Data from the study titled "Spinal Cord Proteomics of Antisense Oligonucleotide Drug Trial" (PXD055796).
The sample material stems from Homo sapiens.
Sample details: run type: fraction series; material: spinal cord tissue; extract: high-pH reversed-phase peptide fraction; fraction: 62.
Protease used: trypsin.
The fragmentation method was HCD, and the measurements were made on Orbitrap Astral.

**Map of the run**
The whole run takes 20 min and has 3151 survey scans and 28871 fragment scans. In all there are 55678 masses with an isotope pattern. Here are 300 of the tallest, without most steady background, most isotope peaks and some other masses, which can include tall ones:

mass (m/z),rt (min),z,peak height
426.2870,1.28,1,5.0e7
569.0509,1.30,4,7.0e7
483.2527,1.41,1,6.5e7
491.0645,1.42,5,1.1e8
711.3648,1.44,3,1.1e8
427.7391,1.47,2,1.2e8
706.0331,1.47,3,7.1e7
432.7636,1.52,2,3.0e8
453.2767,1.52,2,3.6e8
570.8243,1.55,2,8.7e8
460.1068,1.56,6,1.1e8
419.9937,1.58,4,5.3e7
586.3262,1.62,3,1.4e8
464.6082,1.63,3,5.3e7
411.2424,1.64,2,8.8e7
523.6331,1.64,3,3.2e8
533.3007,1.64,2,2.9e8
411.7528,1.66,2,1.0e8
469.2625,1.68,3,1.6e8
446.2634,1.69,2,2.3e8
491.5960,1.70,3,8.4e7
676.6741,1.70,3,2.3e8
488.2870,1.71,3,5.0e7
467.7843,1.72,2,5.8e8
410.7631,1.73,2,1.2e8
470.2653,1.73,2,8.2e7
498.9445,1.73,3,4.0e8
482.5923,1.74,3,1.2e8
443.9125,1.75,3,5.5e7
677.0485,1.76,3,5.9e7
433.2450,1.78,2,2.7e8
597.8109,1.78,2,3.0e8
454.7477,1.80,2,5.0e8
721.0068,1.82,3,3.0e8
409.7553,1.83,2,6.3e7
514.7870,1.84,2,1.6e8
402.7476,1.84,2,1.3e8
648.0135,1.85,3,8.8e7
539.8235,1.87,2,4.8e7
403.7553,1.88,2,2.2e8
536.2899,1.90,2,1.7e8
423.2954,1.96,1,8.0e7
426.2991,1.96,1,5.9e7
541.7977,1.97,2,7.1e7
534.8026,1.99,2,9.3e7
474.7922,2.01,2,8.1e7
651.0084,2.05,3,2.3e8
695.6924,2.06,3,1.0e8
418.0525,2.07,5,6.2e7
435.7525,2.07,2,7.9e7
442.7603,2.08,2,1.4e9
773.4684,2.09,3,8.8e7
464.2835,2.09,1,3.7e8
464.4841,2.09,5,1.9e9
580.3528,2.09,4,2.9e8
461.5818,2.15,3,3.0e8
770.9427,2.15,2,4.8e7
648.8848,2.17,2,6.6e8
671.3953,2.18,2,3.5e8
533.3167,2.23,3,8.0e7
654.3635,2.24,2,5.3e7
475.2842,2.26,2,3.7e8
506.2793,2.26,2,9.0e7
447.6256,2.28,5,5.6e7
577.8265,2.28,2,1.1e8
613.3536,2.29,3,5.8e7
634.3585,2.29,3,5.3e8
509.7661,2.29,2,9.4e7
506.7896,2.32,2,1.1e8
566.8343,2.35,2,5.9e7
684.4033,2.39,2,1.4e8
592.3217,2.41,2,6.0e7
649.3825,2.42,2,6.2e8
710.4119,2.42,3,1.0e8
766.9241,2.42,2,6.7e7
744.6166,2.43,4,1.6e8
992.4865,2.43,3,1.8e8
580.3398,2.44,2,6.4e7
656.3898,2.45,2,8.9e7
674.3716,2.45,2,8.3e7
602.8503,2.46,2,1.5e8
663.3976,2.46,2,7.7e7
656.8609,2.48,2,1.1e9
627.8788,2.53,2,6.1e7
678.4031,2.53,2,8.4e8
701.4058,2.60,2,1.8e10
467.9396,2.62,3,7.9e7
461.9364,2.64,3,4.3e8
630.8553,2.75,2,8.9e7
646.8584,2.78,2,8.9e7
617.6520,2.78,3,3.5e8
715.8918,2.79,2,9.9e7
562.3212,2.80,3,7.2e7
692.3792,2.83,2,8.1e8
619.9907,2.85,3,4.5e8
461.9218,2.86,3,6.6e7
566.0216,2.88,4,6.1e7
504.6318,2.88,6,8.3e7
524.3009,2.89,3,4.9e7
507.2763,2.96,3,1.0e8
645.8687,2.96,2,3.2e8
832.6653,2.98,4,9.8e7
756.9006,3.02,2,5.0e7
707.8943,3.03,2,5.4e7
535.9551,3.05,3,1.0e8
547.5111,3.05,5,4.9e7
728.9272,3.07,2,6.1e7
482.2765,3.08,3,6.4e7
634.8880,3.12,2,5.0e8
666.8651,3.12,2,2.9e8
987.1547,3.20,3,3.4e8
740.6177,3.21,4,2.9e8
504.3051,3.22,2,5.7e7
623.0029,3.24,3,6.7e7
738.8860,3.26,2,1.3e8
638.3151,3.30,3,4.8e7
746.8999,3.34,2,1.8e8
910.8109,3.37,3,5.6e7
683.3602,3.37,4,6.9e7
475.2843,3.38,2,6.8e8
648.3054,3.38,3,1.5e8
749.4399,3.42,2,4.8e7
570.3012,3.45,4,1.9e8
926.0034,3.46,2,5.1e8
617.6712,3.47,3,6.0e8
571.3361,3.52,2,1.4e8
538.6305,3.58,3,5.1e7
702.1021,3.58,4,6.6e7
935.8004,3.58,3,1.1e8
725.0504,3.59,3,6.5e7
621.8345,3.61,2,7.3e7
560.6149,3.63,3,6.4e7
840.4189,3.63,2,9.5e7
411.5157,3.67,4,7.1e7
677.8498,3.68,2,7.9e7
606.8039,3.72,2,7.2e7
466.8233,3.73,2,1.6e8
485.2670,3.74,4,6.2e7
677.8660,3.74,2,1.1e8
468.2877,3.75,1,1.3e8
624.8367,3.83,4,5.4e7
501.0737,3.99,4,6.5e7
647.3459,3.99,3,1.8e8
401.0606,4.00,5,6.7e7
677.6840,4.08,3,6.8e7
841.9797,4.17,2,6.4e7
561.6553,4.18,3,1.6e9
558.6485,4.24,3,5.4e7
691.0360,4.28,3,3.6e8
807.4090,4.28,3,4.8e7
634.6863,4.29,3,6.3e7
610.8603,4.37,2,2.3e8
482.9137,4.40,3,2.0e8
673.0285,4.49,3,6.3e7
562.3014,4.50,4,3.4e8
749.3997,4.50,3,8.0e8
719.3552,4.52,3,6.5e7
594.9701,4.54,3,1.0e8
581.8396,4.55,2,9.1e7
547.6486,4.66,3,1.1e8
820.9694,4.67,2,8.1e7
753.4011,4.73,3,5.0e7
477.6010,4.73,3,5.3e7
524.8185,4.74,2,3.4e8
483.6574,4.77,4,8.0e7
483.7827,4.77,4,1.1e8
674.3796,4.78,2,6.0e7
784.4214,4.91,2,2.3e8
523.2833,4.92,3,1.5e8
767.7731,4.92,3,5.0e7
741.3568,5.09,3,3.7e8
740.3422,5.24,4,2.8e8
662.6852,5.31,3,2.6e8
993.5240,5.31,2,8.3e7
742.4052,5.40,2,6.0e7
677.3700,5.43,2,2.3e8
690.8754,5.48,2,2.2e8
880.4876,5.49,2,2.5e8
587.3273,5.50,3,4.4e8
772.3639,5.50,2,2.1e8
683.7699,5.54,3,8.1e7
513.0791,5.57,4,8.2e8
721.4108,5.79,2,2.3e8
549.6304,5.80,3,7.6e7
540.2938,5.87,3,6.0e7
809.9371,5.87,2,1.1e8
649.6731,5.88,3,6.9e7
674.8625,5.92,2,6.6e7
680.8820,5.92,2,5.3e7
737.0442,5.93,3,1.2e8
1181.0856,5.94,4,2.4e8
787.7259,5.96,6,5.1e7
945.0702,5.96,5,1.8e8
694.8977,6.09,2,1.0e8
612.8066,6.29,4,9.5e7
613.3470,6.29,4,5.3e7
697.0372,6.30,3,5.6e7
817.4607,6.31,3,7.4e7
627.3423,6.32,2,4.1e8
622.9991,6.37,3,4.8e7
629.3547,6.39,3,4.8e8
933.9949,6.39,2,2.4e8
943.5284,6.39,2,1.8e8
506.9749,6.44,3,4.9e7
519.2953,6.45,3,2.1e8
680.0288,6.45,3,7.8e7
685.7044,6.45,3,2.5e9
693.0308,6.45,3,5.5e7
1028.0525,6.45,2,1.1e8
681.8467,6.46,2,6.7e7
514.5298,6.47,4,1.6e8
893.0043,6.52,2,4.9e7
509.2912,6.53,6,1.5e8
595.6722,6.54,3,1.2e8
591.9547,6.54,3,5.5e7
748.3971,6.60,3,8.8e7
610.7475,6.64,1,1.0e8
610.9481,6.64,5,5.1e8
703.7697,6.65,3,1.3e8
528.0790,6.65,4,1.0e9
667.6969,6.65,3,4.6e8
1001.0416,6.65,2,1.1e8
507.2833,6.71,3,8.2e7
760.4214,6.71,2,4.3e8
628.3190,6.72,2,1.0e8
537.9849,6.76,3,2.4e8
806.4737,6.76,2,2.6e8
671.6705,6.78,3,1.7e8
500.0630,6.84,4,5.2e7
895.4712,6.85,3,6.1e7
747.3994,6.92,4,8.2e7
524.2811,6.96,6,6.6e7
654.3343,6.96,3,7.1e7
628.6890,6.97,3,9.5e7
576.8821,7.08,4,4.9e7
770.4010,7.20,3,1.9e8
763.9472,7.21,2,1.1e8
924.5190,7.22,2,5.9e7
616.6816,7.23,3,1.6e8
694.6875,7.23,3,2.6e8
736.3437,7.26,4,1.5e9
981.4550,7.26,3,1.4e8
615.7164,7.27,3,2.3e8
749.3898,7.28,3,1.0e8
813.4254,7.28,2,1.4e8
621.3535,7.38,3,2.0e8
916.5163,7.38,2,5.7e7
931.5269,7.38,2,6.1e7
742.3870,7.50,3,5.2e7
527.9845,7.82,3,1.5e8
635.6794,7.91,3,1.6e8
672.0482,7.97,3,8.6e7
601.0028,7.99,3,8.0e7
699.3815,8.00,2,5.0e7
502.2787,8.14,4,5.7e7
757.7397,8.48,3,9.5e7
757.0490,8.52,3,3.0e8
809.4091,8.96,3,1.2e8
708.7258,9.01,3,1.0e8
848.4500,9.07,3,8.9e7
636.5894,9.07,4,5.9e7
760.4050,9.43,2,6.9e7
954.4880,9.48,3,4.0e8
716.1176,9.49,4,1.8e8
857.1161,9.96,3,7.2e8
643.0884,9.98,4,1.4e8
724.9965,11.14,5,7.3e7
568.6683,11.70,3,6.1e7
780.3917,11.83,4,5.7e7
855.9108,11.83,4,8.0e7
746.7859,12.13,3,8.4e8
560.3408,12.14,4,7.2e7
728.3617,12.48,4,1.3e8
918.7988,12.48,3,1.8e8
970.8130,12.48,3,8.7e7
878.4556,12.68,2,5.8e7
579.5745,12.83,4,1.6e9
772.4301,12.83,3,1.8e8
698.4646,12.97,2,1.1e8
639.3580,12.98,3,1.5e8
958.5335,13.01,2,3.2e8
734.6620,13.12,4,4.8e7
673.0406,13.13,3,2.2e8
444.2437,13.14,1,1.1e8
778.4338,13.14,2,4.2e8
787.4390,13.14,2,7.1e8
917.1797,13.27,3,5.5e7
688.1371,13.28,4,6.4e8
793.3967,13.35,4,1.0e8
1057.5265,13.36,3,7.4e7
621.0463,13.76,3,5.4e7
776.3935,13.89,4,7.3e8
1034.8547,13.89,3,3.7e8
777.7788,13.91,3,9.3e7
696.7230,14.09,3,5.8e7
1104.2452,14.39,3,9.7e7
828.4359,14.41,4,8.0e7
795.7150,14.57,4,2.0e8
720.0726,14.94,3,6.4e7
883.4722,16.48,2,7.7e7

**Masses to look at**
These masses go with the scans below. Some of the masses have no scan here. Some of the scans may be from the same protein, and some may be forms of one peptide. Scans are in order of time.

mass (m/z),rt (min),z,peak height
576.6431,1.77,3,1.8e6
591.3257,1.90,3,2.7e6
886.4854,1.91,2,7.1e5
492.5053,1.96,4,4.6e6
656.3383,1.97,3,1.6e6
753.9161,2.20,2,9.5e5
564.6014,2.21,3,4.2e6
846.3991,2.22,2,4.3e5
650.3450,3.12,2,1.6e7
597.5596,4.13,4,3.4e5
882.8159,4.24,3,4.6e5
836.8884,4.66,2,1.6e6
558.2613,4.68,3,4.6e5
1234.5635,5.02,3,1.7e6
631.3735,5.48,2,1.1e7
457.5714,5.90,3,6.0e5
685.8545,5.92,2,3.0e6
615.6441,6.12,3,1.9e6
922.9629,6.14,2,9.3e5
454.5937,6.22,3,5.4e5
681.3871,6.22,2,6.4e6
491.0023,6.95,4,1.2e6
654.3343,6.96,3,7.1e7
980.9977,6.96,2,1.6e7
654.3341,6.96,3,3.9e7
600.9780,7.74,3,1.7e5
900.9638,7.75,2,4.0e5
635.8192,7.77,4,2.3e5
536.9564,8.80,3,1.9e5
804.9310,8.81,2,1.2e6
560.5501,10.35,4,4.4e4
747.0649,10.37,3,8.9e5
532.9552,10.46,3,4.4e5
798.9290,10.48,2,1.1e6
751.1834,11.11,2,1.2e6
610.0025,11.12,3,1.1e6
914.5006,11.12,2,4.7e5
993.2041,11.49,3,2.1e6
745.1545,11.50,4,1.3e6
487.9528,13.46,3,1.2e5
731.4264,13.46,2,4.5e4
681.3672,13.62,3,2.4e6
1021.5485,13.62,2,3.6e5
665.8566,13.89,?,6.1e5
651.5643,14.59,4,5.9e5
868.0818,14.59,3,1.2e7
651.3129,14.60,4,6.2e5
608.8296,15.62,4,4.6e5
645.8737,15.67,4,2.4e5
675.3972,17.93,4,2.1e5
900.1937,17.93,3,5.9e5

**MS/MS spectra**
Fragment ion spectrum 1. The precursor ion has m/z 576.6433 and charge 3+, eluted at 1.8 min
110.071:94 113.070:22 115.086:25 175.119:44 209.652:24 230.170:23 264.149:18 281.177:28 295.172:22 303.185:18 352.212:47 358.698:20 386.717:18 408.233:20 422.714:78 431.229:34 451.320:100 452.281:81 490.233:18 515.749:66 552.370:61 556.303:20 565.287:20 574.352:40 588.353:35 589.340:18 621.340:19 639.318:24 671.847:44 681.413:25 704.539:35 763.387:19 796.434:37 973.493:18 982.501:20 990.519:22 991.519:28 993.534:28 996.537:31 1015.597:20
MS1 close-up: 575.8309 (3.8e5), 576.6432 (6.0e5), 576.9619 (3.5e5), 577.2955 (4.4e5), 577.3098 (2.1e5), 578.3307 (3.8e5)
Assignments: 451.320 -> y1 | 552.370 -> y2 | 681.413 -> y3 | 796.434 -> y4 | 982.501 -> y6 | 452.281 -> b1 | 589.340 -> b2 | 295.172 -> b2++ | 431.229 -> b4++ | 422.714 -> b4-NH3++ | 515.749 -> b6-NH3++ | 110.071 -> imm H
ID: [+304.2071]-FHR[+0.9840]DADETK[+304.2071] (highly likely, 90%)
From: Spectrin alpha chain, non-erythrocytic 1 (SPTAN1, Q13813)

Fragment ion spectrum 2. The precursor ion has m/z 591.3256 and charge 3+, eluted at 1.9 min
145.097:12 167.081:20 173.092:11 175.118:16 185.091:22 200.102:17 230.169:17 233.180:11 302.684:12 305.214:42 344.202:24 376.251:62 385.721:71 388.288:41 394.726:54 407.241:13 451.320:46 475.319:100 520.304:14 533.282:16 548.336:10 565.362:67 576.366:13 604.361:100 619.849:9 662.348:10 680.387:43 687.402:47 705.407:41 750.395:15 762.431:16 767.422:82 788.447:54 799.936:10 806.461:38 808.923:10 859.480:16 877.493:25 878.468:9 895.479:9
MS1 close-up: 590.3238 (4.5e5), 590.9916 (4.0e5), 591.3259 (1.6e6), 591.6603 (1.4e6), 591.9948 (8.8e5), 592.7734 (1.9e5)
Assignments: 451.320 -> y1 | 565.362 -> y2 | 680.387 -> y3 | 767.422 -> y4 | 895.479 -> y5 | 376.251 -> b1 | 475.319 -> b2 | 604.361 -> b3 | 705.407 -> b4 | 806.461 -> b5 | 877.493 -> b6 | 548.336 -> y2-NH3 | 750.395 -> y4-NH3 | 687.402 -> b4-H2O | 788.447 -> b5-H2O | 859.480 -> b6-H2O | 576.366 -> a3 | 145.097 -> int TA-CO | 173.092 -> int TA | 200.102 -> int AQ | 305.214 -> intact tag
ID: [+304.2071]-AVETTAQSDNK[+304.2071] (almost certain, 99%)
From: V-type proton ATPase catalytic subunit A (ATP6V1A, P38606)

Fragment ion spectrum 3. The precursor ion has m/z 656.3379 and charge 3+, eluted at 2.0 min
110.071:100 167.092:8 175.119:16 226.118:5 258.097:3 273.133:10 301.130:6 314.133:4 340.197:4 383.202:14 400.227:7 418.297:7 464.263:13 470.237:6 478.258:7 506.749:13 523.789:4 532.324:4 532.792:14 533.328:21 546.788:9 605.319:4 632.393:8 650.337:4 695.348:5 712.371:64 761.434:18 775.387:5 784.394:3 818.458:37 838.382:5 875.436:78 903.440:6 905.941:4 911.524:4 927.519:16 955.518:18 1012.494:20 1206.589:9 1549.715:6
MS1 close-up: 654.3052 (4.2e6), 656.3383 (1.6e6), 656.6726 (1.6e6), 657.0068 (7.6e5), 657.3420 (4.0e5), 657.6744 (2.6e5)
Assignments: 175.119 -> y1 | 400.227 -> y3 | 712.371 -> y7 | 875.436 -> y8 | 1012.494 -> y9 | 506.749 -> y9++ | 1206.589 -> y11 | 1549.715 -> y14 | 418.297 -> b1 | 533.328 -> b2 | 632.393 -> b3 | 761.434 -> b4 | 818.458 -> b5 | 955.518 -> b6 | 478.258 -> b6++ | 546.788 -> b7++ | 784.394 -> b12++ | 383.202 -> y3-NH3 | 470.237 -> y4-NH3 | 695.348 -> y7-NH3 | 775.387 -> b12-H2O++ | 927.519 -> a6 | 650.337 -> p-H2O+++ | 226.118 -> int PQ | 273.133 -> int HY-CO | 301.130 -> int HY | 110.071 -> imm H
ID: [+304.2071]-IDVEGHHYGPASPQR (almost certain, 99%)
From: Glycerophosphocholine cholinephosphodiesterase ENPP6 (ENPP6, Q6UWR7)

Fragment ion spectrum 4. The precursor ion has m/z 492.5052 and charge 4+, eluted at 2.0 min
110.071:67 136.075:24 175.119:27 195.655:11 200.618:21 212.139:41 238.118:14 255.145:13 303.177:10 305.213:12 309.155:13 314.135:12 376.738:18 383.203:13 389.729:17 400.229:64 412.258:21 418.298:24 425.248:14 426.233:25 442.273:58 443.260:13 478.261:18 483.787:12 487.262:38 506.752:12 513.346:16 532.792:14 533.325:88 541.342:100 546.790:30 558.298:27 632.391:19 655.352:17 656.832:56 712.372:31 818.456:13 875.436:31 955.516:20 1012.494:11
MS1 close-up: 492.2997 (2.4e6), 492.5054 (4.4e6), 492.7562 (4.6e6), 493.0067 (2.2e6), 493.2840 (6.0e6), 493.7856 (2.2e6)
Same neutral mass as scan 3, at another charge and at about the same time. Shared peaks include that scan's b6++, b7++, y1, y3, y7, y8, y9 and y9++.
Assignments: 175.119 -> y1 | 303.177 -> y2 | 400.229 -> y3 | 200.618 -> y3++ | 487.262 -> y4 | 558.298 -> y5 | 655.352 -> y6 | 712.372 -> y7 | 875.436 -> y8 | 1012.494 -> y9 | 506.752 -> y9++ | 418.298 -> b1 | 533.325 -> b2 | 632.391 -> b3 | 818.456 -> b5 | 955.516 -> b6 | 478.261 -> b6++ | 546.790 -> b7++ | 656.832 -> b9++ | 383.203 -> y3-NH3 | 110.071 -> imm H | 136.075 -> imm Y | 305.213 -> intact tag
ID: [+304.2071]-IDVEGHHYGPASPQR (almost certain, 99%)
From: Glycerophosphocholine cholinephosphodiesterase ENPP6 (ENPP6, Q6UWR7)

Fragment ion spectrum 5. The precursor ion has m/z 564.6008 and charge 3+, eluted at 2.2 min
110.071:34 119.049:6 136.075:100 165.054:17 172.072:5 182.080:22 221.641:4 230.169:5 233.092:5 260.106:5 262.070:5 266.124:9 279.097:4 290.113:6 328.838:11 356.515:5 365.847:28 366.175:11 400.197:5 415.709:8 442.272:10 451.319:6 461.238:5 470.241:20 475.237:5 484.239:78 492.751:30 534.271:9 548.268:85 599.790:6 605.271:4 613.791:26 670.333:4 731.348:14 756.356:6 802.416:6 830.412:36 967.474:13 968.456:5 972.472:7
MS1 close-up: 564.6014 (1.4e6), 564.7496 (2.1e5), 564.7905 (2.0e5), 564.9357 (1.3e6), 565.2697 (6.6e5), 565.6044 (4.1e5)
Assignments: 182.080 -> y1 | 442.272 -> b1 | 221.641 -> b1++ | 731.348 -> b3 | 366.175 -> b3++ | 830.412 -> b4 | 415.709 -> b4++ | 967.474 -> b5 | 484.239 -> b5++ | 548.268 -> b6++ | 613.791 -> b7++ | 670.333 -> b8++ | 279.097 -> y2-NH3 | 475.237 -> b5-H2O++ | 605.271 -> b7-NH3++ | 802.416 -> a4 | 172.072 -> int GN | 260.106 -> int QM | 266.124 -> int HQ | 110.071 -> imm H | 136.075 -> imm Y
ID: [+304.2071]-HC[+57.0215]EVHQMIGNY (almost certain, 99%)
From: Glycerophosphocholine cholinephosphodiesterase ENPP6 (ENPP6, Q6UWR7)

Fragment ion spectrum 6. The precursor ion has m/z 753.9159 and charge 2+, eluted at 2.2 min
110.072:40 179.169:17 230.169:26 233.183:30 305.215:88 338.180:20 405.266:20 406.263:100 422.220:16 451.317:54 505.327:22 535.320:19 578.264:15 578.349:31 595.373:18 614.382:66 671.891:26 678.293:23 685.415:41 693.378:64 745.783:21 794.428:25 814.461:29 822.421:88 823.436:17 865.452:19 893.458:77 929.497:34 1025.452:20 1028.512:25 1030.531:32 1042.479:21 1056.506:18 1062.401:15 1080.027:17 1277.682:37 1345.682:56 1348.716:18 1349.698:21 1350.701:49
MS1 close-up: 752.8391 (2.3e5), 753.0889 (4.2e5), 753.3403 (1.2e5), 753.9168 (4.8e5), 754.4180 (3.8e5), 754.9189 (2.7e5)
Assignments: 451.317 -> y1 | 614.382 -> y2 | 685.415 -> y3 | 814.461 -> y4 | 929.497 -> y5 | 1030.531 -> y6 | 406.263 -> b1 | 578.349 -> b3 | 693.378 -> b4 | 822.421 -> b5 | 893.458 -> b6 | 1056.506 -> b7 | 305.215 -> intact tag
ID: [+304.2071]-TATDEAYK[+304.2071] (almost certain, 99%)
From: Spectrin alpha chain, non-erythrocytic 1 (SPTAN1, Q13813)

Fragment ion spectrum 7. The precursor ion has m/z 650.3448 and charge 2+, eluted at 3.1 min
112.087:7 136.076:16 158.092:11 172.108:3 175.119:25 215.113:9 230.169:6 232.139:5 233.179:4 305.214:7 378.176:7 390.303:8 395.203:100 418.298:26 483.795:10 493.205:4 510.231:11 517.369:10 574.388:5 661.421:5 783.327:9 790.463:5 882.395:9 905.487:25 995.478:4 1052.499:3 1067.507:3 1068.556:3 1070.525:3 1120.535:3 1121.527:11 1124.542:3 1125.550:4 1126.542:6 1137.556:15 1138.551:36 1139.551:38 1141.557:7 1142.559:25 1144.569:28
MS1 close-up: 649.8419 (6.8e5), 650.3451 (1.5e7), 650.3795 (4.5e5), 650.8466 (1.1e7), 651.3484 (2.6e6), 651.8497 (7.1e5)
Assignments: 175.119 -> y1 | 232.139 -> y2 | 395.203 -> y3 | 510.231 -> y4 | 783.327 -> y7 | 882.395 -> y8 | 418.298 -> b1 | 517.369 -> b2 | 574.388 -> b3 | 661.421 -> b4 | 790.463 -> b5 | 905.487 -> b6 | 1068.556 -> b7 | 158.092 -> y1-NH3 | 215.113 -> y2-NH3 | 378.176 -> y3-NH3 | 493.205 -> y4-NH3 | 390.303 -> a1 | 112.087 -> imm R-NH3 | 136.076 -> imm Y | 305.214 -> intact tag
ID: [+304.2071]-LVGSEDYGR (almost certain, 99%)
From: Spectrin alpha chain, non-erythrocytic 1 (SPTAN1, Q13813)

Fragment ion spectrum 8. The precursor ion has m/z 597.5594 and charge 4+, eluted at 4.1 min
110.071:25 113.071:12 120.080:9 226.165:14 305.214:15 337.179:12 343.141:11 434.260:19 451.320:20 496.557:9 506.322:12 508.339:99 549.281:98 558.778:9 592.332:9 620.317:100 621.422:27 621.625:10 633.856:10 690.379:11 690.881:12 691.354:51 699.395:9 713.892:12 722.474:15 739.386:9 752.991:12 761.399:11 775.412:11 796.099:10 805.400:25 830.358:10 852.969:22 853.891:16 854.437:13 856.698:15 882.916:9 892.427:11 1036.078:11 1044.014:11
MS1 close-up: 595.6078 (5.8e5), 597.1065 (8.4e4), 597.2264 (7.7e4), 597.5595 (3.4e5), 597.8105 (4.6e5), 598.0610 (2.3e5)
Assignments: none made
ID: unidentified

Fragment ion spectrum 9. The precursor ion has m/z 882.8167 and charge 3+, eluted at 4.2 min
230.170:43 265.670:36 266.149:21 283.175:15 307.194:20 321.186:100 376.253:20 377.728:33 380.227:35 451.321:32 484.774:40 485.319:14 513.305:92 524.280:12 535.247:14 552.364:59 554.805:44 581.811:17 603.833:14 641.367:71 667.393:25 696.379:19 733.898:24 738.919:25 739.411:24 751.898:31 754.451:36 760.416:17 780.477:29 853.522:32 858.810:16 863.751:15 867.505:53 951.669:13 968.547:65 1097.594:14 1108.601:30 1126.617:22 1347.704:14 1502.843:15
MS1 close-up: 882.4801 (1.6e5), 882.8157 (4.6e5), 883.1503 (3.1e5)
Assignments: 451.321 -> y1 | 554.805 -> y7++ | 1108.601 -> b7
ID: [+304.2071]-DLSNVFQGILFASPEC[+57.0215]LK[+304.2071] (less likely, 35%)
From: Dynein axonemal heavy chain 11 (DNAH11, Q96DT5), if the peptide is right

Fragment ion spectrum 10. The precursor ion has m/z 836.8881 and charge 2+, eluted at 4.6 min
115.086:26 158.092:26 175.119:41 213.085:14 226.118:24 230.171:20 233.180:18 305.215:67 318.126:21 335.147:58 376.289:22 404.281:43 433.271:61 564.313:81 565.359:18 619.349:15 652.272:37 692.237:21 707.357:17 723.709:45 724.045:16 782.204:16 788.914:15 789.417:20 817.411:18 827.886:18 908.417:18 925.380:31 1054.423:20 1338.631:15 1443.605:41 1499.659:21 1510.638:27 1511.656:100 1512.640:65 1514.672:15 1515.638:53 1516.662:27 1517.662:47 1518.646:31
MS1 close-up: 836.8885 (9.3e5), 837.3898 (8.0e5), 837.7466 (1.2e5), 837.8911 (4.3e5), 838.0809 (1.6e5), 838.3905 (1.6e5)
Assignments: 175.119 -> y1 | 335.147 -> y2 | 652.272 -> y5 | 925.380 -> y7 | 1054.423 -> y8 | 433.271 -> b1 | 619.349 -> b2 | 908.417 -> b4 | 1338.631 -> b8 | 158.092 -> y1-NH3 | 318.126 -> y2-NH3 | 827.886 -> p-H2O++ | 305.215 -> intact tag
ID: [+304.2071]-QWEC[+57.0215]LTSEC[+57.0215]R (almost certain, 99%)
From: Proteasome adapter and scaffold protein ECM29 (ECPAS, Q5VYK3)

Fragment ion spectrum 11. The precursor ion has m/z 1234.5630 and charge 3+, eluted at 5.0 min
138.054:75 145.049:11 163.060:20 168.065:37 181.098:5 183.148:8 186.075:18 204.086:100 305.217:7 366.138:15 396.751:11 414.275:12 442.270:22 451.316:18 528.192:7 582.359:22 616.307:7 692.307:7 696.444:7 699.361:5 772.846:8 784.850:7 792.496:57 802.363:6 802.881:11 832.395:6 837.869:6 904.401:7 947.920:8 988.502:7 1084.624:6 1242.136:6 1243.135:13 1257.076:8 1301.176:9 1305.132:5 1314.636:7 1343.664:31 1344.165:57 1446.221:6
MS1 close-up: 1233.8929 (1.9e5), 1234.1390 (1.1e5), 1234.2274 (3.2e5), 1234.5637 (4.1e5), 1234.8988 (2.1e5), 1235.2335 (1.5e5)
Assignments: 451.316 -> y1 | 582.359 -> y2 | 792.496 -> y4 | 396.751 -> y4++ | 442.270 -> b1 | 699.361 -> b3 | 692.307 -> b9-NH3++ | 837.869 -> b11-NH3++ | 414.275 -> a1 | 138.054 -> oxonium HexNAc fragment | 168.065 -> oxonium HexNAc-2H2O | 186.075 -> oxonium HexNAc-H2O | 204.086 -> oxonium HexNAc | 366.138 -> oxonium HexHexNAc | 528.192 -> oxonium Hex2HexNAc | 1242.136 -> Y0++ | 1343.664 -> Y1++ | 1344.165 -> Y1++ isotope
ID: [+304.2071]-HPC[+57.0215]N[+1216.4229]ITEEDYQPLMK[+304.2071] as its M+2 isotope (highly likely, 90%)
From: ADP-ribosyl cyclase/cyclic ADP-ribose hydrolase 1 (CD38, P28907)

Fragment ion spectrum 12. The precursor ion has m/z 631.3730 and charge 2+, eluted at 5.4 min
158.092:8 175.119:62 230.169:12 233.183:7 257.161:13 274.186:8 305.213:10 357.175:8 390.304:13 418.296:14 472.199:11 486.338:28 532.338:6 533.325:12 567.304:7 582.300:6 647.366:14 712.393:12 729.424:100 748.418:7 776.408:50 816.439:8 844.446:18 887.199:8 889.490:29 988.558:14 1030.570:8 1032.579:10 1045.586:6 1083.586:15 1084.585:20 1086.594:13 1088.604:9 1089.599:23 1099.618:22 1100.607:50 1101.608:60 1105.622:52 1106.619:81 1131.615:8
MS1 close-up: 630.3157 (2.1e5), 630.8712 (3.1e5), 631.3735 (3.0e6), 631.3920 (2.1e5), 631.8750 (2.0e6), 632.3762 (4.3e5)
Assignments: 175.119 -> y1 | 274.186 -> y2 | 486.338 -> y4 | 729.424 -> y6 | 844.446 -> y7 | 418.296 -> b1 | 533.325 -> b2 | 647.366 -> b3 | 776.408 -> b4 | 889.490 -> b5 | 988.558 -> b6 | 158.092 -> y1-NH3 | 257.161 -> y2-NH3 | 712.393 -> y6-NH3 | 390.304 -> a1 | 748.418 -> a4 | 357.175 -> int NEL | 472.199 -> int DNEL | 305.213 -> intact tag
ID: [+304.2071]-IDNELVVR (almost certain, 99%)
From: NADH-cytochrome b5 reductase 2 (CYB5R2, Q6BCY4)

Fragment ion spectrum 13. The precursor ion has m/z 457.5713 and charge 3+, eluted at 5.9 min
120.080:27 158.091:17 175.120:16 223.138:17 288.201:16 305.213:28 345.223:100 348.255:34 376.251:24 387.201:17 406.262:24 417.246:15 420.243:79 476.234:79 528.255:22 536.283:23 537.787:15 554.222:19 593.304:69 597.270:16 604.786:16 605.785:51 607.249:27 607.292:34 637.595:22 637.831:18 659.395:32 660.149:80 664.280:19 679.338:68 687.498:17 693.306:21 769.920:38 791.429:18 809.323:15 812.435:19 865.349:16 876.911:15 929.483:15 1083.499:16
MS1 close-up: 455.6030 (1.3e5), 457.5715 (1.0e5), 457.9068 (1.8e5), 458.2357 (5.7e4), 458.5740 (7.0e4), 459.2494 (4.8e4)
Assignments: 175.120 -> y1 | 288.201 -> y2 | 417.246 -> y3 | 679.338 -> y5 | 376.251 -> b1 | 536.283 -> b2 | 593.304 -> b3 | 1083.499 -> b7 | 158.091 -> y1-NH3 | 348.255 -> a1 | 120.080 -> imm F | 305.213 -> intact tag
ID: [+304.2071]-AC[+57.0215]GVDFEIR (almost certain, 99%)
From: Beta-arrestin-2 (ARRB2, P32121)

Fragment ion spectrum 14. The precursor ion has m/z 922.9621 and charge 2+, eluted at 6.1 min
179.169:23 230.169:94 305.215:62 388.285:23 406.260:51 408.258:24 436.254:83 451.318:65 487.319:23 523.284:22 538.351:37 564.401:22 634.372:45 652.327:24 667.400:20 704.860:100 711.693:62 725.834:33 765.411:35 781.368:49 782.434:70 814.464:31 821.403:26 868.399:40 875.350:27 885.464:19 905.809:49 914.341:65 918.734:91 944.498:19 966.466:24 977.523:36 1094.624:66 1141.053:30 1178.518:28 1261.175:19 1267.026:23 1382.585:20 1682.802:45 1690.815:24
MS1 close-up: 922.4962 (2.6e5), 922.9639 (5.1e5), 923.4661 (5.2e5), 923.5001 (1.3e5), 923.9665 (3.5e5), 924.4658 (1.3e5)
Assignments: 451.318 -> y1 | 538.351 -> y2 | 814.464 -> y4 | 977.523 -> y5 | 436.254 -> b1 | 523.284 -> b2 | 652.327 -> b3 | 781.368 -> b4 | 868.399 -> b5 | 408.258 -> a1 | 305.215 -> intact tag
ID: [+304.2071]-MSEESYFESK[+304.2071] (almost certain, 99%)
From: Isoform ZAKbeta of Mitogen-activated protein kinase kinase kinase 20 (MAP3K20, Q9NYL2-2)

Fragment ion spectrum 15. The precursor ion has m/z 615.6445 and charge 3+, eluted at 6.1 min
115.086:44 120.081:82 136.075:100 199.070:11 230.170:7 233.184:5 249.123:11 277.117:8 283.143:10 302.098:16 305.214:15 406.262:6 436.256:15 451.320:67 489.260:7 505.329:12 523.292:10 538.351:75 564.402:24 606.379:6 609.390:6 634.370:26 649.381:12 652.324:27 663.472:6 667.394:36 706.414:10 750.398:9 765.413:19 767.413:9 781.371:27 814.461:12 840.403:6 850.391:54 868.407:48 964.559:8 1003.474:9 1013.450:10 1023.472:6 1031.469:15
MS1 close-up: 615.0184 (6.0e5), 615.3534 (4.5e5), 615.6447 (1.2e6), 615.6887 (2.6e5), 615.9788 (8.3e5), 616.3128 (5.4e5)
Same neutral mass as scan 14, in a different charge state and at about the same time. The peaks in common include scan 14's b1, b2, b3, b4, b5, y1, y2 and y4.
Assignments: 451.320 -> y1 | 538.351 -> y2 | 667.394 -> y3 | 814.461 -> y4 | 489.260 -> y5++ | 436.256 -> b1 | 523.292 -> b2 | 652.324 -> b3 | 781.371 -> b4 | 868.407 -> b5 | 1031.469 -> b6 | 649.381 -> y3-H2O | 850.391 -> b5-H2O | 1013.450 -> b6-H2O | 840.403 -> a5 | 1003.474 -> a6 | 249.123 -> int FE-CO | 277.117 -> int FE | 120.081 -> imm F | 136.075 -> imm Y | 305.214 -> intact tag
ID: [+304.2071]-MSEESYFESK[+304.2071] (almost certain, 99%)
From: Isoform ZAKbeta of Mitogen-activated protein kinase kinase kinase 20 (MAP3K20, Q9NYL2-2)

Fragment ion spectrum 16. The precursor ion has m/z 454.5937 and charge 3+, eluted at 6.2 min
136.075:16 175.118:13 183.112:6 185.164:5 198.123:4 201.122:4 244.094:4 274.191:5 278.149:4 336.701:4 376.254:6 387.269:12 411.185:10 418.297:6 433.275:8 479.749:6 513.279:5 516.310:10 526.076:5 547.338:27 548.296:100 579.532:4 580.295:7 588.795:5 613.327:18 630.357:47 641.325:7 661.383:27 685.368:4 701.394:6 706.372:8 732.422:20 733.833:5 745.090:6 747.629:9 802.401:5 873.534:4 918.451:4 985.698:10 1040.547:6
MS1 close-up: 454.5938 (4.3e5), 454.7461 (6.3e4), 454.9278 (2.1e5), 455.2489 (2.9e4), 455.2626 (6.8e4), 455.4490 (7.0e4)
Assignments: 175.118 -> y1 | 274.191 -> y2 | 387.269 -> y3 | 516.310 -> y4 | 630.357 -> y5 | 701.394 -> y6 | 376.254 -> b1 | 433.275 -> b2 | 548.296 -> b3 | 661.383 -> b4 | 732.422 -> b5 | 613.327 -> y5-NH3 | 244.094 -> int NE
ID: [+304.2071]-AGDLANELVR (almost certain, 99%)
From: Tensin-3 (TNS3, Q68CZ2)

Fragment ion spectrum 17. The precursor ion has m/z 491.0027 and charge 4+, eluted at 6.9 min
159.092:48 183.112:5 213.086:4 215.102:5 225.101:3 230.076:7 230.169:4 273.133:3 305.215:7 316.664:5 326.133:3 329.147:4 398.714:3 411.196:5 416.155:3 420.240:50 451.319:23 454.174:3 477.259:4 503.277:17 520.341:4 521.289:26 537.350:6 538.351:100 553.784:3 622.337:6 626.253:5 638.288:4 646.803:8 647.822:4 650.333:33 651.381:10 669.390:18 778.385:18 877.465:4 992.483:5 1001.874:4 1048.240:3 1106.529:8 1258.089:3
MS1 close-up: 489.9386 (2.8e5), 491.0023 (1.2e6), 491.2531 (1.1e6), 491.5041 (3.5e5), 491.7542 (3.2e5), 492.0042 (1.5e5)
Assignments: 451.319 -> y1 | 538.351 -> y2 | 669.390 -> y3 | 420.240 -> b1 | 521.289 -> b2 | 650.333 -> b3 | 778.385 -> b4 | 877.465 -> b5 | 992.483 -> b6 | 1106.529 -> b7 | 520.341 -> y2-H2O | 651.381 -> y3-H2O | 647.822 -> y8-NH3++ | 503.277 -> b2-H2O | 622.337 -> a3 | 215.102 -> int VD | 230.076 -> int DN | 329.147 -> int VDN | 416.155 -> int DNW | 159.092 -> imm W | 305.215 -> intact tag
ID: [+304.2071]-DTEQVDNWMSK[+304.2071] (almost certain, 99%)
From: Spectrin alpha chain, non-erythrocytic 1 (SPTAN1, Q13813)

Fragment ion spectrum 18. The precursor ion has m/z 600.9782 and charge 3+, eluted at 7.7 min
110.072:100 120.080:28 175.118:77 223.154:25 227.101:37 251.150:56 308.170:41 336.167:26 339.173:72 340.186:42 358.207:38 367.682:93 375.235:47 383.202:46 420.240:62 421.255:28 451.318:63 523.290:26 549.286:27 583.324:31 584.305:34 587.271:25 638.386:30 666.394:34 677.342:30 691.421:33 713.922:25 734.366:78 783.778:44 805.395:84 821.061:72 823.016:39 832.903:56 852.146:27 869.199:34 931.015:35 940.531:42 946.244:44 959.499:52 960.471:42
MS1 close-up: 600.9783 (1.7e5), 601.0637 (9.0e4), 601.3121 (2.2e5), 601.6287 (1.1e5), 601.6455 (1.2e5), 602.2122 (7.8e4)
Assignments: 383.202 -> y3 | 666.394 -> y6 | 420.240 -> b1 | 549.286 -> b2 | 677.342 -> b3 | 734.366 -> b4 | 805.395 -> b5 | 308.170 -> int AVH | 421.255 -> int LAVH | 110.072 -> imm H
ID: [+304.2071]-DEQGAC[+57.0215]AVLAVHLN (almost certain, 99%)
From: Macrophage-capping protein (CAPG, P40121)

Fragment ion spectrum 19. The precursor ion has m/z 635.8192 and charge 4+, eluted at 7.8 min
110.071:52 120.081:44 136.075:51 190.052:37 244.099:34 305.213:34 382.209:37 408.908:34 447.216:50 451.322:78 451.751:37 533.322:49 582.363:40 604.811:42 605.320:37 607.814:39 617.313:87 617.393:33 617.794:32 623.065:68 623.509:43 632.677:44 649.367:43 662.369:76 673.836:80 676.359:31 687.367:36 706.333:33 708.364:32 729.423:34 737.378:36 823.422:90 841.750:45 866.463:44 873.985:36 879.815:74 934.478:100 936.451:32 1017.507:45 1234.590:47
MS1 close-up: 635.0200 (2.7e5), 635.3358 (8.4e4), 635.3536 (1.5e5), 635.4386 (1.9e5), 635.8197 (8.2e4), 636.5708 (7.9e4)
Assignments: 605.320 -> y5 | 676.359 -> y6 | 823.422 -> y7 | 1017.507 -> y9 | 673.836 -> y12++ | 533.322 -> b2 | 662.369 -> b3 | 934.478 -> b6 | 110.071 -> imm H | 120.081 -> imm F | 305.213 -> intact tag
ID: [+304.2071]-LDETGNLM[+15.9949]ISEGHFASETIR (highly likely, 90%)
From: Spectrin alpha chain, non-erythrocytic 1 (SPTAN1, Q13813)

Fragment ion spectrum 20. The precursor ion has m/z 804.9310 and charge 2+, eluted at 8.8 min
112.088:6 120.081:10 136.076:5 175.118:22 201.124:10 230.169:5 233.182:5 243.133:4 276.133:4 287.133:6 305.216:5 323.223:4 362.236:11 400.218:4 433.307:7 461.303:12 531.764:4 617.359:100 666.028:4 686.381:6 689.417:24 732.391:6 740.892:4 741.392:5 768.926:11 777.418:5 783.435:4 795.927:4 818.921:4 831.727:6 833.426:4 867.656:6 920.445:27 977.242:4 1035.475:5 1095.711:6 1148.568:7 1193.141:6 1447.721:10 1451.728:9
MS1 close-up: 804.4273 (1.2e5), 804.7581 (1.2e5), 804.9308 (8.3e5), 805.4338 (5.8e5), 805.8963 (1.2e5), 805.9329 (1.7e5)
Assignments: 175.118 -> y1 | 617.359 -> y5 | 732.391 -> y6 | 920.445 -> y8 | 1035.475 -> y9 | 1148.568 -> y10 | 362.236 -> b1 | 461.303 -> b2 | 689.417 -> b4 | 287.133 -> y2-NH3 | 400.218 -> y3-NH3 | 433.307 -> a2 | 795.927 -> p-H2O++ | 201.124 -> int SL | 243.133 -> int IE | 112.088 -> imm R-NH3 | 305.216 -> intact tag
ID: [+304.2071]-GVIDMGN[+0.9840]SLIER (almost certain, 98%)
From: Spectrin alpha chain, non-erythrocytic 1 (SPTAN1, Q13813)

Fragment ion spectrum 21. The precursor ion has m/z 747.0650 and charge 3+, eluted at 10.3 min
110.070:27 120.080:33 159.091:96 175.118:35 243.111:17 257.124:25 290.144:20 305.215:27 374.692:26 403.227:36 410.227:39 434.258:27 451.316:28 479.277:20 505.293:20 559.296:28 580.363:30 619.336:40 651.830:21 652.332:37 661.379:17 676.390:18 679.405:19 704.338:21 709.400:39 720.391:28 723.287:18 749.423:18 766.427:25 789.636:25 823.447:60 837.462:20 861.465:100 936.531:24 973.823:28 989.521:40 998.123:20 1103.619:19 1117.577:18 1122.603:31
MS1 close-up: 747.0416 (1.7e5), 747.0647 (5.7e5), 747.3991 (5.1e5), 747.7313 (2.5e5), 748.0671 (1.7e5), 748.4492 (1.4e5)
Assignments: 580.363 -> y2 | 709.400 -> y3 | 823.447 -> y4 | 936.531 -> y5 | 1122.603 -> y6 | 434.258 -> b1 | 505.293 -> b2 | 619.336 -> b3 | 861.465 -> b5 | 989.521 -> b6 | 1117.577 -> b7 | 257.124 -> int QQ | 676.390 -> int NEK[+304.2071] | 159.091 -> imm W | 305.215 -> intact tag
ID: [+304.2071]-EANELQQWINEK[+304.2071]E (almost certain, 99%)
From: Spectrin alpha chain, non-erythrocytic 1 (SPTAN1, Q13813)

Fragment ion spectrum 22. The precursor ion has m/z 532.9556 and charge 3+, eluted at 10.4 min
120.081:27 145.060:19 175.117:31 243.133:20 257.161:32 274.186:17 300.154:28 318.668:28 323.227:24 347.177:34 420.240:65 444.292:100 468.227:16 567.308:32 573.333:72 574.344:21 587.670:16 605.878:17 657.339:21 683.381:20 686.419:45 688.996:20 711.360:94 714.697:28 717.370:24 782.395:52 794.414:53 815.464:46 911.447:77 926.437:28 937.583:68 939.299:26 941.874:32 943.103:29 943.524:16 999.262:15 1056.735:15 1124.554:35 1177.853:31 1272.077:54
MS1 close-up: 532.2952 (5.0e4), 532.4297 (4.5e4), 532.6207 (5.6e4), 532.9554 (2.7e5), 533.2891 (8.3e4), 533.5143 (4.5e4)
Assignments: 175.117 -> y1 | 274.186 -> y2 | 444.292 -> y4 | 573.333 -> y5 | 686.419 -> y6 | 815.464 -> y7 | 943.524 -> y9 | 420.240 -> b1 | 567.308 -> b2 | 711.360 -> b4 | 782.395 -> b5 | 911.447 -> b6 | 257.161 -> y2-NH3 | 145.060 -> int SG | 243.133 -> int EL | 300.154 -> int LEG | 120.081 -> imm F
ID: [+304.2071]-N[+0.9840]FSGAELEGLVR (almost certain, 99%)
From: Vesicle-fusing ATPase (NSF, P46459)

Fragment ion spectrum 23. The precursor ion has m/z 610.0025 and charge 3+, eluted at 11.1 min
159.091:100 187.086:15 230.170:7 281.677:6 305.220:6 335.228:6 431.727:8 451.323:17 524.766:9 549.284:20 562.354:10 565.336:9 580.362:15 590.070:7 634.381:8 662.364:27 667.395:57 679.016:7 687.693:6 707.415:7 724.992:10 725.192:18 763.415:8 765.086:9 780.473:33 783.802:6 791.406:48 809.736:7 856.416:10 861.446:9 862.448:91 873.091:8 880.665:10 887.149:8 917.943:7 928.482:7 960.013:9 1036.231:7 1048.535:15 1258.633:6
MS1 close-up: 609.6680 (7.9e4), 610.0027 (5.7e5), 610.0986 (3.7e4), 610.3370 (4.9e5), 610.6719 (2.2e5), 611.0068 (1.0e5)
Assignments: 451.323 -> y1 | 580.362 -> y2 | 667.395 -> y3 | 780.473 -> y4 | 549.284 -> b2 | 662.364 -> b3 | 791.406 -> b4 | 862.448 -> b5 | 1048.535 -> b6 | 562.354 -> y2-H2O | 281.677 -> y2-H2O++ | 634.381 -> a3 | 763.415 -> a4 | 159.091 -> imm W
ID: [+304.2071]-DEIEAWISEK[+304.2071] (almost certain, 99%)
From: Spectrin alpha chain, non-erythrocytic 1 (SPTAN1, Q13813)

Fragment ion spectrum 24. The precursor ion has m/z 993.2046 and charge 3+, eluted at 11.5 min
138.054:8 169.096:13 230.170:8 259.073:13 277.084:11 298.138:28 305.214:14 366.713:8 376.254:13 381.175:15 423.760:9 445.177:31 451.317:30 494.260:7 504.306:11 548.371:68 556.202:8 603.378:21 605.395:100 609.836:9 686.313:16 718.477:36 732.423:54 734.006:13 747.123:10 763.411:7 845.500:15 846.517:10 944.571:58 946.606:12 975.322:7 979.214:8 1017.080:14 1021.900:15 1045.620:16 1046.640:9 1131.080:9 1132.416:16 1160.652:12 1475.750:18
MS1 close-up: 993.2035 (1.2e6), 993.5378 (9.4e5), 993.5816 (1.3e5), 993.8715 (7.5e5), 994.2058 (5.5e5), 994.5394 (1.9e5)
Assignments: 451.317 -> y1 | 548.371 -> y2 | 605.395 -> y3 | 718.477 -> y4 | 376.254 -> b1 | 504.306 -> b2 | 603.378 -> b3 | 732.423 -> b4 | 845.500 -> b5 | 944.571 -> b6 | 1045.620 -> b7 | 1160.652 -> b8 | 1475.750 -> b11 | 169.096 -> int PA | 259.073 -> int EM[+15.9949]-H2O | 277.084 -> int EM[+15.9949] | 298.138 -> int EPA | 445.177 -> int PAEM[+15.9949] | 686.313 -> int PAEM[+15.9949]IQ | 305.214 -> intact tag
ID: [+304.2071]-AQVEIVTDGEEPAEM[+15.9949]IQVLGPK[+304.2071] (highly likely, 85%); alternatively [+304.2071]-AQVEIVTDGEEP[+15.9949]AEMIQVLGPK[+304.2071] (less likely, 15%)
From: Macrophage-capping protein (CAPG, P40121)

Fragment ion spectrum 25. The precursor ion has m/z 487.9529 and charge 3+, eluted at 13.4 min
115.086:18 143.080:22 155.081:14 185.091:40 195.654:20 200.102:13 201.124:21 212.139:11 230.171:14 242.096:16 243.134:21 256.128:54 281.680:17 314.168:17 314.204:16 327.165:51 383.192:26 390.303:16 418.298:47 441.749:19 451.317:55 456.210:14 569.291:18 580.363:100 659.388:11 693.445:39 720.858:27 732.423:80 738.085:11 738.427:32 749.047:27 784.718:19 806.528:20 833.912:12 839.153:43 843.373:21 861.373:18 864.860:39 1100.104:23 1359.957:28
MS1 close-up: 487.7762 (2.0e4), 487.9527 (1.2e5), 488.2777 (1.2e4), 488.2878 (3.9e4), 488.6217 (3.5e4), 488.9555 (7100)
Assignments: 451.317 -> y1 | 580.363 -> y2 | 693.445 -> y3 | 806.528 -> y4 | 185.091 -> b2 | 256.128 -> b3 | 327.165 -> b4 | 456.210 -> b5 | 569.291 -> b6 | 281.680 -> y2-H2O++ | 314.168 -> int AEL | 314.204 -> int LSL
ID: [+42.0106]-AAAAELSLLEK[+304.2071] (almost certain, 99%)
From: Eukaryotic translation elongation factor 1 epsilon-1 (EEF1E1, O43324)

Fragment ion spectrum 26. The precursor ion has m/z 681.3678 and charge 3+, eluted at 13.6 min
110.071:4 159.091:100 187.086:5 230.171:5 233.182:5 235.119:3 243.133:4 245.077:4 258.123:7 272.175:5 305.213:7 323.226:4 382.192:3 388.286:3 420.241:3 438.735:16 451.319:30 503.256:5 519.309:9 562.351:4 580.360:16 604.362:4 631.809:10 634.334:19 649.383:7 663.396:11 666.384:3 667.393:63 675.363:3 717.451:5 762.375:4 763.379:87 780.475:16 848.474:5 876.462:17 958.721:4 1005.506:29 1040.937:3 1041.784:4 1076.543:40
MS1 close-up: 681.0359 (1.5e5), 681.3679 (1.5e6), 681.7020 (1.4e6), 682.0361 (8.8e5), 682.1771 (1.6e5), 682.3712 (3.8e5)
Relative to scan 23, the neutral mass is about 214.10 Da heavier. The peaks in common include scan 23's y1, y2, y3 and y4. Shifted by that mass: that scan's b2 to 763.379 (b4 here), b3 to 876.462 (b5 here), b4 to 1005.506 (b6 here), b5 to 1076.543 (b7 here).
Assignments: 451.319 -> y1 | 580.360 -> y2 | 667.393 -> y3 | 780.475 -> y4 | 420.241 -> b1 | 519.309 -> b2 | 634.334 -> b3 | 763.379 -> b4 | 876.462 -> b5 | 1005.506 -> b6 | 1076.543 -> b7 | 562.351 -> y2-H2O | 649.383 -> y3-H2O | 675.363 -> p-H2O+++ | 243.133 -> int EI | 245.077 -> int DE | 258.123 -> int AW | 159.091 -> imm W | 305.213 -> intact tag
ID: [+304.2071]-DVDEIEAWISEK[+304.2071] (almost certain, 99%)
From: Spectrin alpha chain, non-erythrocytic 1 (SPTAN1, Q13813)

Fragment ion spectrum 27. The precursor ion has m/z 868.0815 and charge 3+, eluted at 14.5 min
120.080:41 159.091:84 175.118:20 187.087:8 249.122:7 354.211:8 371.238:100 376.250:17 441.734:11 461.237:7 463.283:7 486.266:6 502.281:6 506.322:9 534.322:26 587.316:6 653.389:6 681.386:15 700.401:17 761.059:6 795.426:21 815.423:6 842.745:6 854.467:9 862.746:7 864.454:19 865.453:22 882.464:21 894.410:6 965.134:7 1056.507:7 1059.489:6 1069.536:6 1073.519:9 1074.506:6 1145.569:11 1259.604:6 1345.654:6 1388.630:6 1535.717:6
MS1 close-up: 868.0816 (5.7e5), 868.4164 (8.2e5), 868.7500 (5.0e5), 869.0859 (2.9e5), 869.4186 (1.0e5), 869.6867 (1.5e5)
Assignments: 175.118 -> y1 | 371.238 -> y3 | 486.266 -> y4 | 587.316 -> y5 | 700.401 -> y6 | 815.423 -> y7 | 1073.519 -> y9 | 376.250 -> b1 | 463.283 -> b2 | 534.322 -> b3 | 681.386 -> b4 | 795.426 -> b5 | 882.464 -> b6 | 354.211 -> y3-NH3 | 864.454 -> b6-H2O | 506.322 -> a3 | 653.389 -> a4 | 854.467 -> a6 | 120.080 -> imm F | 159.091 -> imm W
ID: [+304.2071]-ASAFNSWFENAEEDLTDPVR (almost certain, 99%)
From: Spectrin alpha chain, non-erythrocytic 1 (SPTAN1, Q13813)

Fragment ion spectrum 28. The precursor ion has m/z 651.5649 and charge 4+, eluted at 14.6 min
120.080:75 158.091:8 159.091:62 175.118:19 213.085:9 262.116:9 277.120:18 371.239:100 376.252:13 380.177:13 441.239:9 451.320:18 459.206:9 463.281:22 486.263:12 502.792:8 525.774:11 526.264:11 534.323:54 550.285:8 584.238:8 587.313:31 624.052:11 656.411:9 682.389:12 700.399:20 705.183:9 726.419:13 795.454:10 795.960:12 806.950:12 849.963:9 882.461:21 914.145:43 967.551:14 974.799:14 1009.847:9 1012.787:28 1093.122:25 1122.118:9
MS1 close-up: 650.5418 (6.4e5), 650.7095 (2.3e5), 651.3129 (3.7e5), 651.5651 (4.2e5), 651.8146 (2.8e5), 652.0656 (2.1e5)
Assignments: 175.118 -> y1 | 371.239 -> y3 | 486.263 -> y4 | 587.313 -> y5 | 700.399 -> y6 | 376.252 -> b1 | 463.281 -> b2 | 534.323 -> b3 | 882.461 -> b6 | 158.091 -> y1-NH3 | 682.389 -> y6-H2O | 213.085 -> int DP | 262.116 -> int FN | 459.206 -> int EDLT | 120.080 -> imm F | 159.091 -> imm W
ID: [+304.2071]-ASAFNSWFENAEEDLTDPVR as its M+1 isotope (highly likely, 90%)
From: Spectrin alpha chain, non-erythrocytic 1 (SPTAN1, Q13813)

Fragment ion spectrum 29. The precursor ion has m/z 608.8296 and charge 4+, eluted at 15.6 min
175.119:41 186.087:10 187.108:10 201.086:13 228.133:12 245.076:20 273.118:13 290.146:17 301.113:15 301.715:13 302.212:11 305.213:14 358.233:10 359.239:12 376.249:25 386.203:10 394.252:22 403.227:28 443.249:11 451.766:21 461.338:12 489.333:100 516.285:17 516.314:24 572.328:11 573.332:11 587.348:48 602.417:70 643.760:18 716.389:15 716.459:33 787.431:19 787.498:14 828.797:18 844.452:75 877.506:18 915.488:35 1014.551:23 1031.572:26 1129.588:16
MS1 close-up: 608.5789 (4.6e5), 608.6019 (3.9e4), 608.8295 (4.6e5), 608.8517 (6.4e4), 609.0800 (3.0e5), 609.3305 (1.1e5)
Assignments: 175.119 -> y1 | 290.146 -> y2 | 403.227 -> y3 | 516.314 -> y4 | 587.348 -> y5 | 716.389 -> y6 | 787.431 -> y7 | 844.452 -> y8 | 915.488 -> y9 | 1014.551 -> y10 | 1129.588 -> y11 | 376.249 -> b1 | 489.333 -> b2 | 602.417 -> b3 | 716.459 -> b4 | 787.498 -> b5 | 1031.572 -> b7 | 273.118 -> y2-NH3 | 386.203 -> y3-NH3 | 461.338 -> a2 | 186.087 -> int NA | 201.086 -> int AE | 228.133 -> int IN | 245.076 -> int DE | 301.113 -> int NAD | 305.213 -> intact tag
ID: [+304.2071]-ALINADELASDVAGAEALLDR as its M+1 isotope (almost certain, 99%)
From: Spectrin alpha chain, non-erythrocytic 1 (SPTAN1, Q13813)

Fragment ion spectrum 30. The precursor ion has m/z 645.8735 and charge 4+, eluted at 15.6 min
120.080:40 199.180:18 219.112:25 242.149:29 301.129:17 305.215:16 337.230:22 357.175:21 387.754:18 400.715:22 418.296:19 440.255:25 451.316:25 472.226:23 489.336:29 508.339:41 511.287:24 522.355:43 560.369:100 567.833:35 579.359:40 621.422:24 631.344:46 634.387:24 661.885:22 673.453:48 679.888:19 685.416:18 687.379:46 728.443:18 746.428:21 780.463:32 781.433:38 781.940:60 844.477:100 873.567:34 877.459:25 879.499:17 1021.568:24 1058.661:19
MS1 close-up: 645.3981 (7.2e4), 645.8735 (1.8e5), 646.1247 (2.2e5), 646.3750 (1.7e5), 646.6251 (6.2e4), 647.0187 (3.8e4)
Assignments: 451.316 -> y1 | 522.355 -> y2 | 685.416 -> y3 | 879.499 -> y5 | 440.255 -> y5++ | 1021.568 -> y7 | 511.287 -> y7++ | 567.833 -> y8++ | 781.433 -> y12++ | 418.296 -> b1 | 489.336 -> b2 | 560.369 -> b3 | 673.453 -> b4 | 679.888 -> y10-NH3++ | 357.175 -> int DQL | 120.080 -> imm F | 305.215 -> intact tag | 781.940 -> y12++ isotope
ID: [+304.2071]-IAALQAFADQLIAAGHYAK[+304.2071] (almost certain, 99%)
From: Spectrin alpha chain, non-erythrocytic 1 (SPTAN1, Q13813)

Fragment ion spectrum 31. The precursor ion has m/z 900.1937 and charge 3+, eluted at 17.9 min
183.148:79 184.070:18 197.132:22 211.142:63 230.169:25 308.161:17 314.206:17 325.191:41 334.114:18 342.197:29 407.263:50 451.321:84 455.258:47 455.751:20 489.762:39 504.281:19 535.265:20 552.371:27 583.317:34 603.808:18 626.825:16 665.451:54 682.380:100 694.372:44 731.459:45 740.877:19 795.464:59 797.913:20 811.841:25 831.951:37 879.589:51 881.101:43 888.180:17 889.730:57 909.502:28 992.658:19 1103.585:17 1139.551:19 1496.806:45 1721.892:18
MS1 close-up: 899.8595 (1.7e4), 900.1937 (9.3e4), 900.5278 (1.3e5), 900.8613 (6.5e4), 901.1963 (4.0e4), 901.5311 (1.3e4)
Assignments: 451.321 -> y1 | 552.371 -> y2 | 665.451 -> y3 | 879.589 -> y5 | 992.658 -> y6 | 682.380 -> b3 | 795.464 -> b4 | 909.502 -> b5 | 1139.551 -> b7-NH3 | 314.206 -> int SIL
ID: [+304.2071]-DYVLNC[+57.0215]SILNPLLTLLTK[+304.2071] (highly likely, 90%)
From: Importin subunit alpha-7 (KPNA6, O60684)

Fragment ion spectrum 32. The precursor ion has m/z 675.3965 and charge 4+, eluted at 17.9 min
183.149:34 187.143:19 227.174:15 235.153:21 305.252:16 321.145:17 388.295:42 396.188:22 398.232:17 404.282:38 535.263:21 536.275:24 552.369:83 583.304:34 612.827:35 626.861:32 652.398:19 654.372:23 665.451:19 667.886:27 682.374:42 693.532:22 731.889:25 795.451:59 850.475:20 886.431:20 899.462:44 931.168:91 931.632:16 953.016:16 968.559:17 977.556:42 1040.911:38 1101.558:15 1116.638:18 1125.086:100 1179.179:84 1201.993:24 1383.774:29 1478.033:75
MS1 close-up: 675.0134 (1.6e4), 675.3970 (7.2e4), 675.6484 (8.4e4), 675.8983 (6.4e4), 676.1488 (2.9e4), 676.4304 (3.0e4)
The same neutral mass as scan 31, at another charge and at about the same time. Recurring here: scan 31's b3, b4, y2 and y3.
Assignments: 552.369 -> y2 | 665.451 -> y3 | 583.304 -> b2 | 682.374 -> b3 | 795.451 -> b4 | 654.372 -> a3
ID: [+304.2071]-DYVLNC[+57.0215]SILNPLLTLLTK[+304.2071] (highly likely, 90%)
From: Importin subunit alpha-7 (KPNA6, O60684)

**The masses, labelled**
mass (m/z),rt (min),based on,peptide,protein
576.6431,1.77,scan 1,[+304.2071]-FHR[+0.9840]DADETK[+304.2071],SPTAN1
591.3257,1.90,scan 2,[+304.2071]-AVETTAQSDNK[+304.2071],ATP6V1A
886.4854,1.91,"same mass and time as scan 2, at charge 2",[+304.2071]-AVETTAQSDNK[+304.2071],ATP6V1A
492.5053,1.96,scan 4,[+304.2071]-IDVEGHHYGPASPQR,ENPP6
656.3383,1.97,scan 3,[+304.2071]-IDVEGHHYGPASPQR,ENPP6
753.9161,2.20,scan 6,[+304.2071]-TATDEAYK[+304.2071],SPTAN1
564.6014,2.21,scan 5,[+304.2071]-HC[+57.0215]EVHQMIGNY,ENPP6
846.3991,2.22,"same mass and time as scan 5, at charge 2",[+304.2071]-HC[+57.0215]EVHQMIGNY,ENPP6
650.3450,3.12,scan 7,[+304.2071]-LVGSEDYGR,SPTAN1
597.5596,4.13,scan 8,unlabelled,-
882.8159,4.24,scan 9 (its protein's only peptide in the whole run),[+304.2071]-DLSNVFQGILFASPEC[+57.0215]LK[+304.2071] (only a guess),"DNAH11, if the peptide is right (rests on one peptide)"
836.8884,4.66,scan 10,[+304.2071]-QWEC[+57.0215]LTSEC[+57.0215]R,ECPAS
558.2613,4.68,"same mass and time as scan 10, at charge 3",[+304.2071]-QWEC[+57.0215]LTSEC[+57.0215]R,ECPAS
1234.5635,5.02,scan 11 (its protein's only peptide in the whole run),[+304.2071]-HPC[+57.0215]N[+1216.4229]ITEEDYQPLMK[+304.2071] as its M+2 isotope,CD38 (rests on one peptide)
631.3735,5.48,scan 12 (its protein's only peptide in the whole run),[+304.2071]-IDNELVVR,CYB5R2 (rests on one peptide)
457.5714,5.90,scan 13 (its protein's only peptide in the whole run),[+304.2071]-AC[+57.0215]GVDFEIR,ARRB2 (rests on one peptide)
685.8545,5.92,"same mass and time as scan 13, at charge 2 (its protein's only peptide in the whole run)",[+304.2071]-AC[+57.0215]GVDFEIR,ARRB2 (rests on one peptide)
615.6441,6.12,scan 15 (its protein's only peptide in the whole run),[+304.2071]-MSEESYFESK[+304.2071],MAP3K20 (rests on one peptide)
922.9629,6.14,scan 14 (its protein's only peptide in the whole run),[+304.2071]-MSEESYFESK[+304.2071],MAP3K20 (rests on one peptide)
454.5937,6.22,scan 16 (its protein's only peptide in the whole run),[+304.2071]-AGDLANELVR,TNS3 (rests on one peptide)
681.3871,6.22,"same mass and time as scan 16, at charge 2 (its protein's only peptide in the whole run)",[+304.2071]-AGDLANELVR,TNS3 (rests on one peptide)
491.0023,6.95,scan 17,[+304.2071]-DTEQVDNWMSK[+304.2071],SPTAN1
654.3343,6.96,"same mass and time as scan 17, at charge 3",[+304.2071]-DTEQVDNWMSK[+304.2071],SPTAN1
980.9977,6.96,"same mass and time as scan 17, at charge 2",[+304.2071]-DTEQVDNWMSK[+304.2071],SPTAN1
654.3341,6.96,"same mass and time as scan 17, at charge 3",[+304.2071]-DTEQVDNWMSK[+304.2071],SPTAN1
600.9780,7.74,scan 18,[+304.2071]-DEQGAC[+57.0215]AVLAVHLN,CAPG
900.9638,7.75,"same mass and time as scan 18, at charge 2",[+304.2071]-DEQGAC[+57.0215]AVLAVHLN,CAPG
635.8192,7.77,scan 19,[+304.2071]-LDETGNLM[+15.9949]ISEGHFASETIR,SPTAN1
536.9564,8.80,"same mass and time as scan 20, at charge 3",[+304.2071]-GVIDMGN[+0.9840]SLIER,SPTAN1
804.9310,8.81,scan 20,[+304.2071]-GVIDMGN[+0.9840]SLIER,SPTAN1
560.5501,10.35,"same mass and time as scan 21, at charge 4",[+304.2071]-EANELQQWINEK[+304.2071]E,SPTAN1
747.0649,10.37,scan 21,[+304.2071]-EANELQQWINEK[+304.2071]E,SPTAN1
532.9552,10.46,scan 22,[+304.2071]-N[+0.9840]FSGAELEGLVR,NSF
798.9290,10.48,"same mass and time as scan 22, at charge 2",[+304.2071]-N[+0.9840]FSGAELEGLVR,NSF
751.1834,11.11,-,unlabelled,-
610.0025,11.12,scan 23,[+304.2071]-DEIEAWISEK[+304.2071],SPTAN1
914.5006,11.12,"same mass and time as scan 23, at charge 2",[+304.2071]-DEIEAWISEK[+304.2071],SPTAN1
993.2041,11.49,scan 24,[+304.2071]-AQVEIVTDGEEPAEM[+15.9949]IQVLGPK[+304.2071] (site uncertain),CAPG
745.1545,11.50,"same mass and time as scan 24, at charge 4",[+304.2071]-AQVEIVTDGEEPAEM[+15.9949]IQVLGPK[+304.2071] (site uncertain),CAPG
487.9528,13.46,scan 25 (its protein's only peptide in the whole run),[+42.0106]-AAAAELSLLEK[+304.2071],EEF1E1 (rests on one peptide)
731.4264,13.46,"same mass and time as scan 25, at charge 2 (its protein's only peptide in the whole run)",[+42.0106]-AAAAELSLLEK[+304.2071],EEF1E1 (rests on one peptide)
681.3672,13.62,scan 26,[+304.2071]-DVDEIEAWISEK[+304.2071],SPTAN1
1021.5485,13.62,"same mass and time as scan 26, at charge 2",[+304.2071]-DVDEIEAWISEK[+304.2071],SPTAN1
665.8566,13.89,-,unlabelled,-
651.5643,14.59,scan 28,[+304.2071]-ASAFNSWFENAEEDLTDPVR as its M+1 isotope,SPTAN1
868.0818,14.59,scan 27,[+304.2071]-ASAFNSWFENAEEDLTDPVR,SPTAN1
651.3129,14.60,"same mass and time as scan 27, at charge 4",[+304.2071]-ASAFNSWFENAEEDLTDPVR,SPTAN1
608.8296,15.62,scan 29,[+304.2071]-ALINADELASDVAGAEALLDR as its M+1 isotope,SPTAN1
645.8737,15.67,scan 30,[+304.2071]-IAALQAFADQLIAAGHYAK[+304.2071],SPTAN1
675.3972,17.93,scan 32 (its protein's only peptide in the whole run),[+304.2071]-DYVLNC[+57.0215]SILNPLLTLLTK[+304.2071],KPNA6 (rests on one peptide)
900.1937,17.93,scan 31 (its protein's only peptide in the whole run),[+304.2071]-DYVLNC[+57.0215]SILNPLLTLLTK[+304.2071],KPNA6 (rests on one peptide)

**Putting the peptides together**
- Scans 1, 6, 7, 17, 19, 20, 21, 23, 26, 27, 28, 29 and 30: 12 peptides of Spectrin alpha chain, non-erythrocytic 1 (SPTAN1, Q13813). These scans cover residues 102-121, 382-402, 475-485, 595-602, 1099-1111, 1238-1246, 1501-1519, 1559-1570, 1608-1619, 1786-1794 and 2100-2119 of its 2472 residues.
- Scans 3, 4 and 5: 2 peptides of Glycerophosphocholine cholinephosphodiesterase ENPP6 (ENPP6, Q6UWR7). These scans cover residues 83-93 and 192-206 of its 440 residues.
- Scans 18 and 24: 2 peptides of Macrophage-capping protein (CAPG, P40121). These scans cover residues 72-85 and 206-227 of its 348 residues.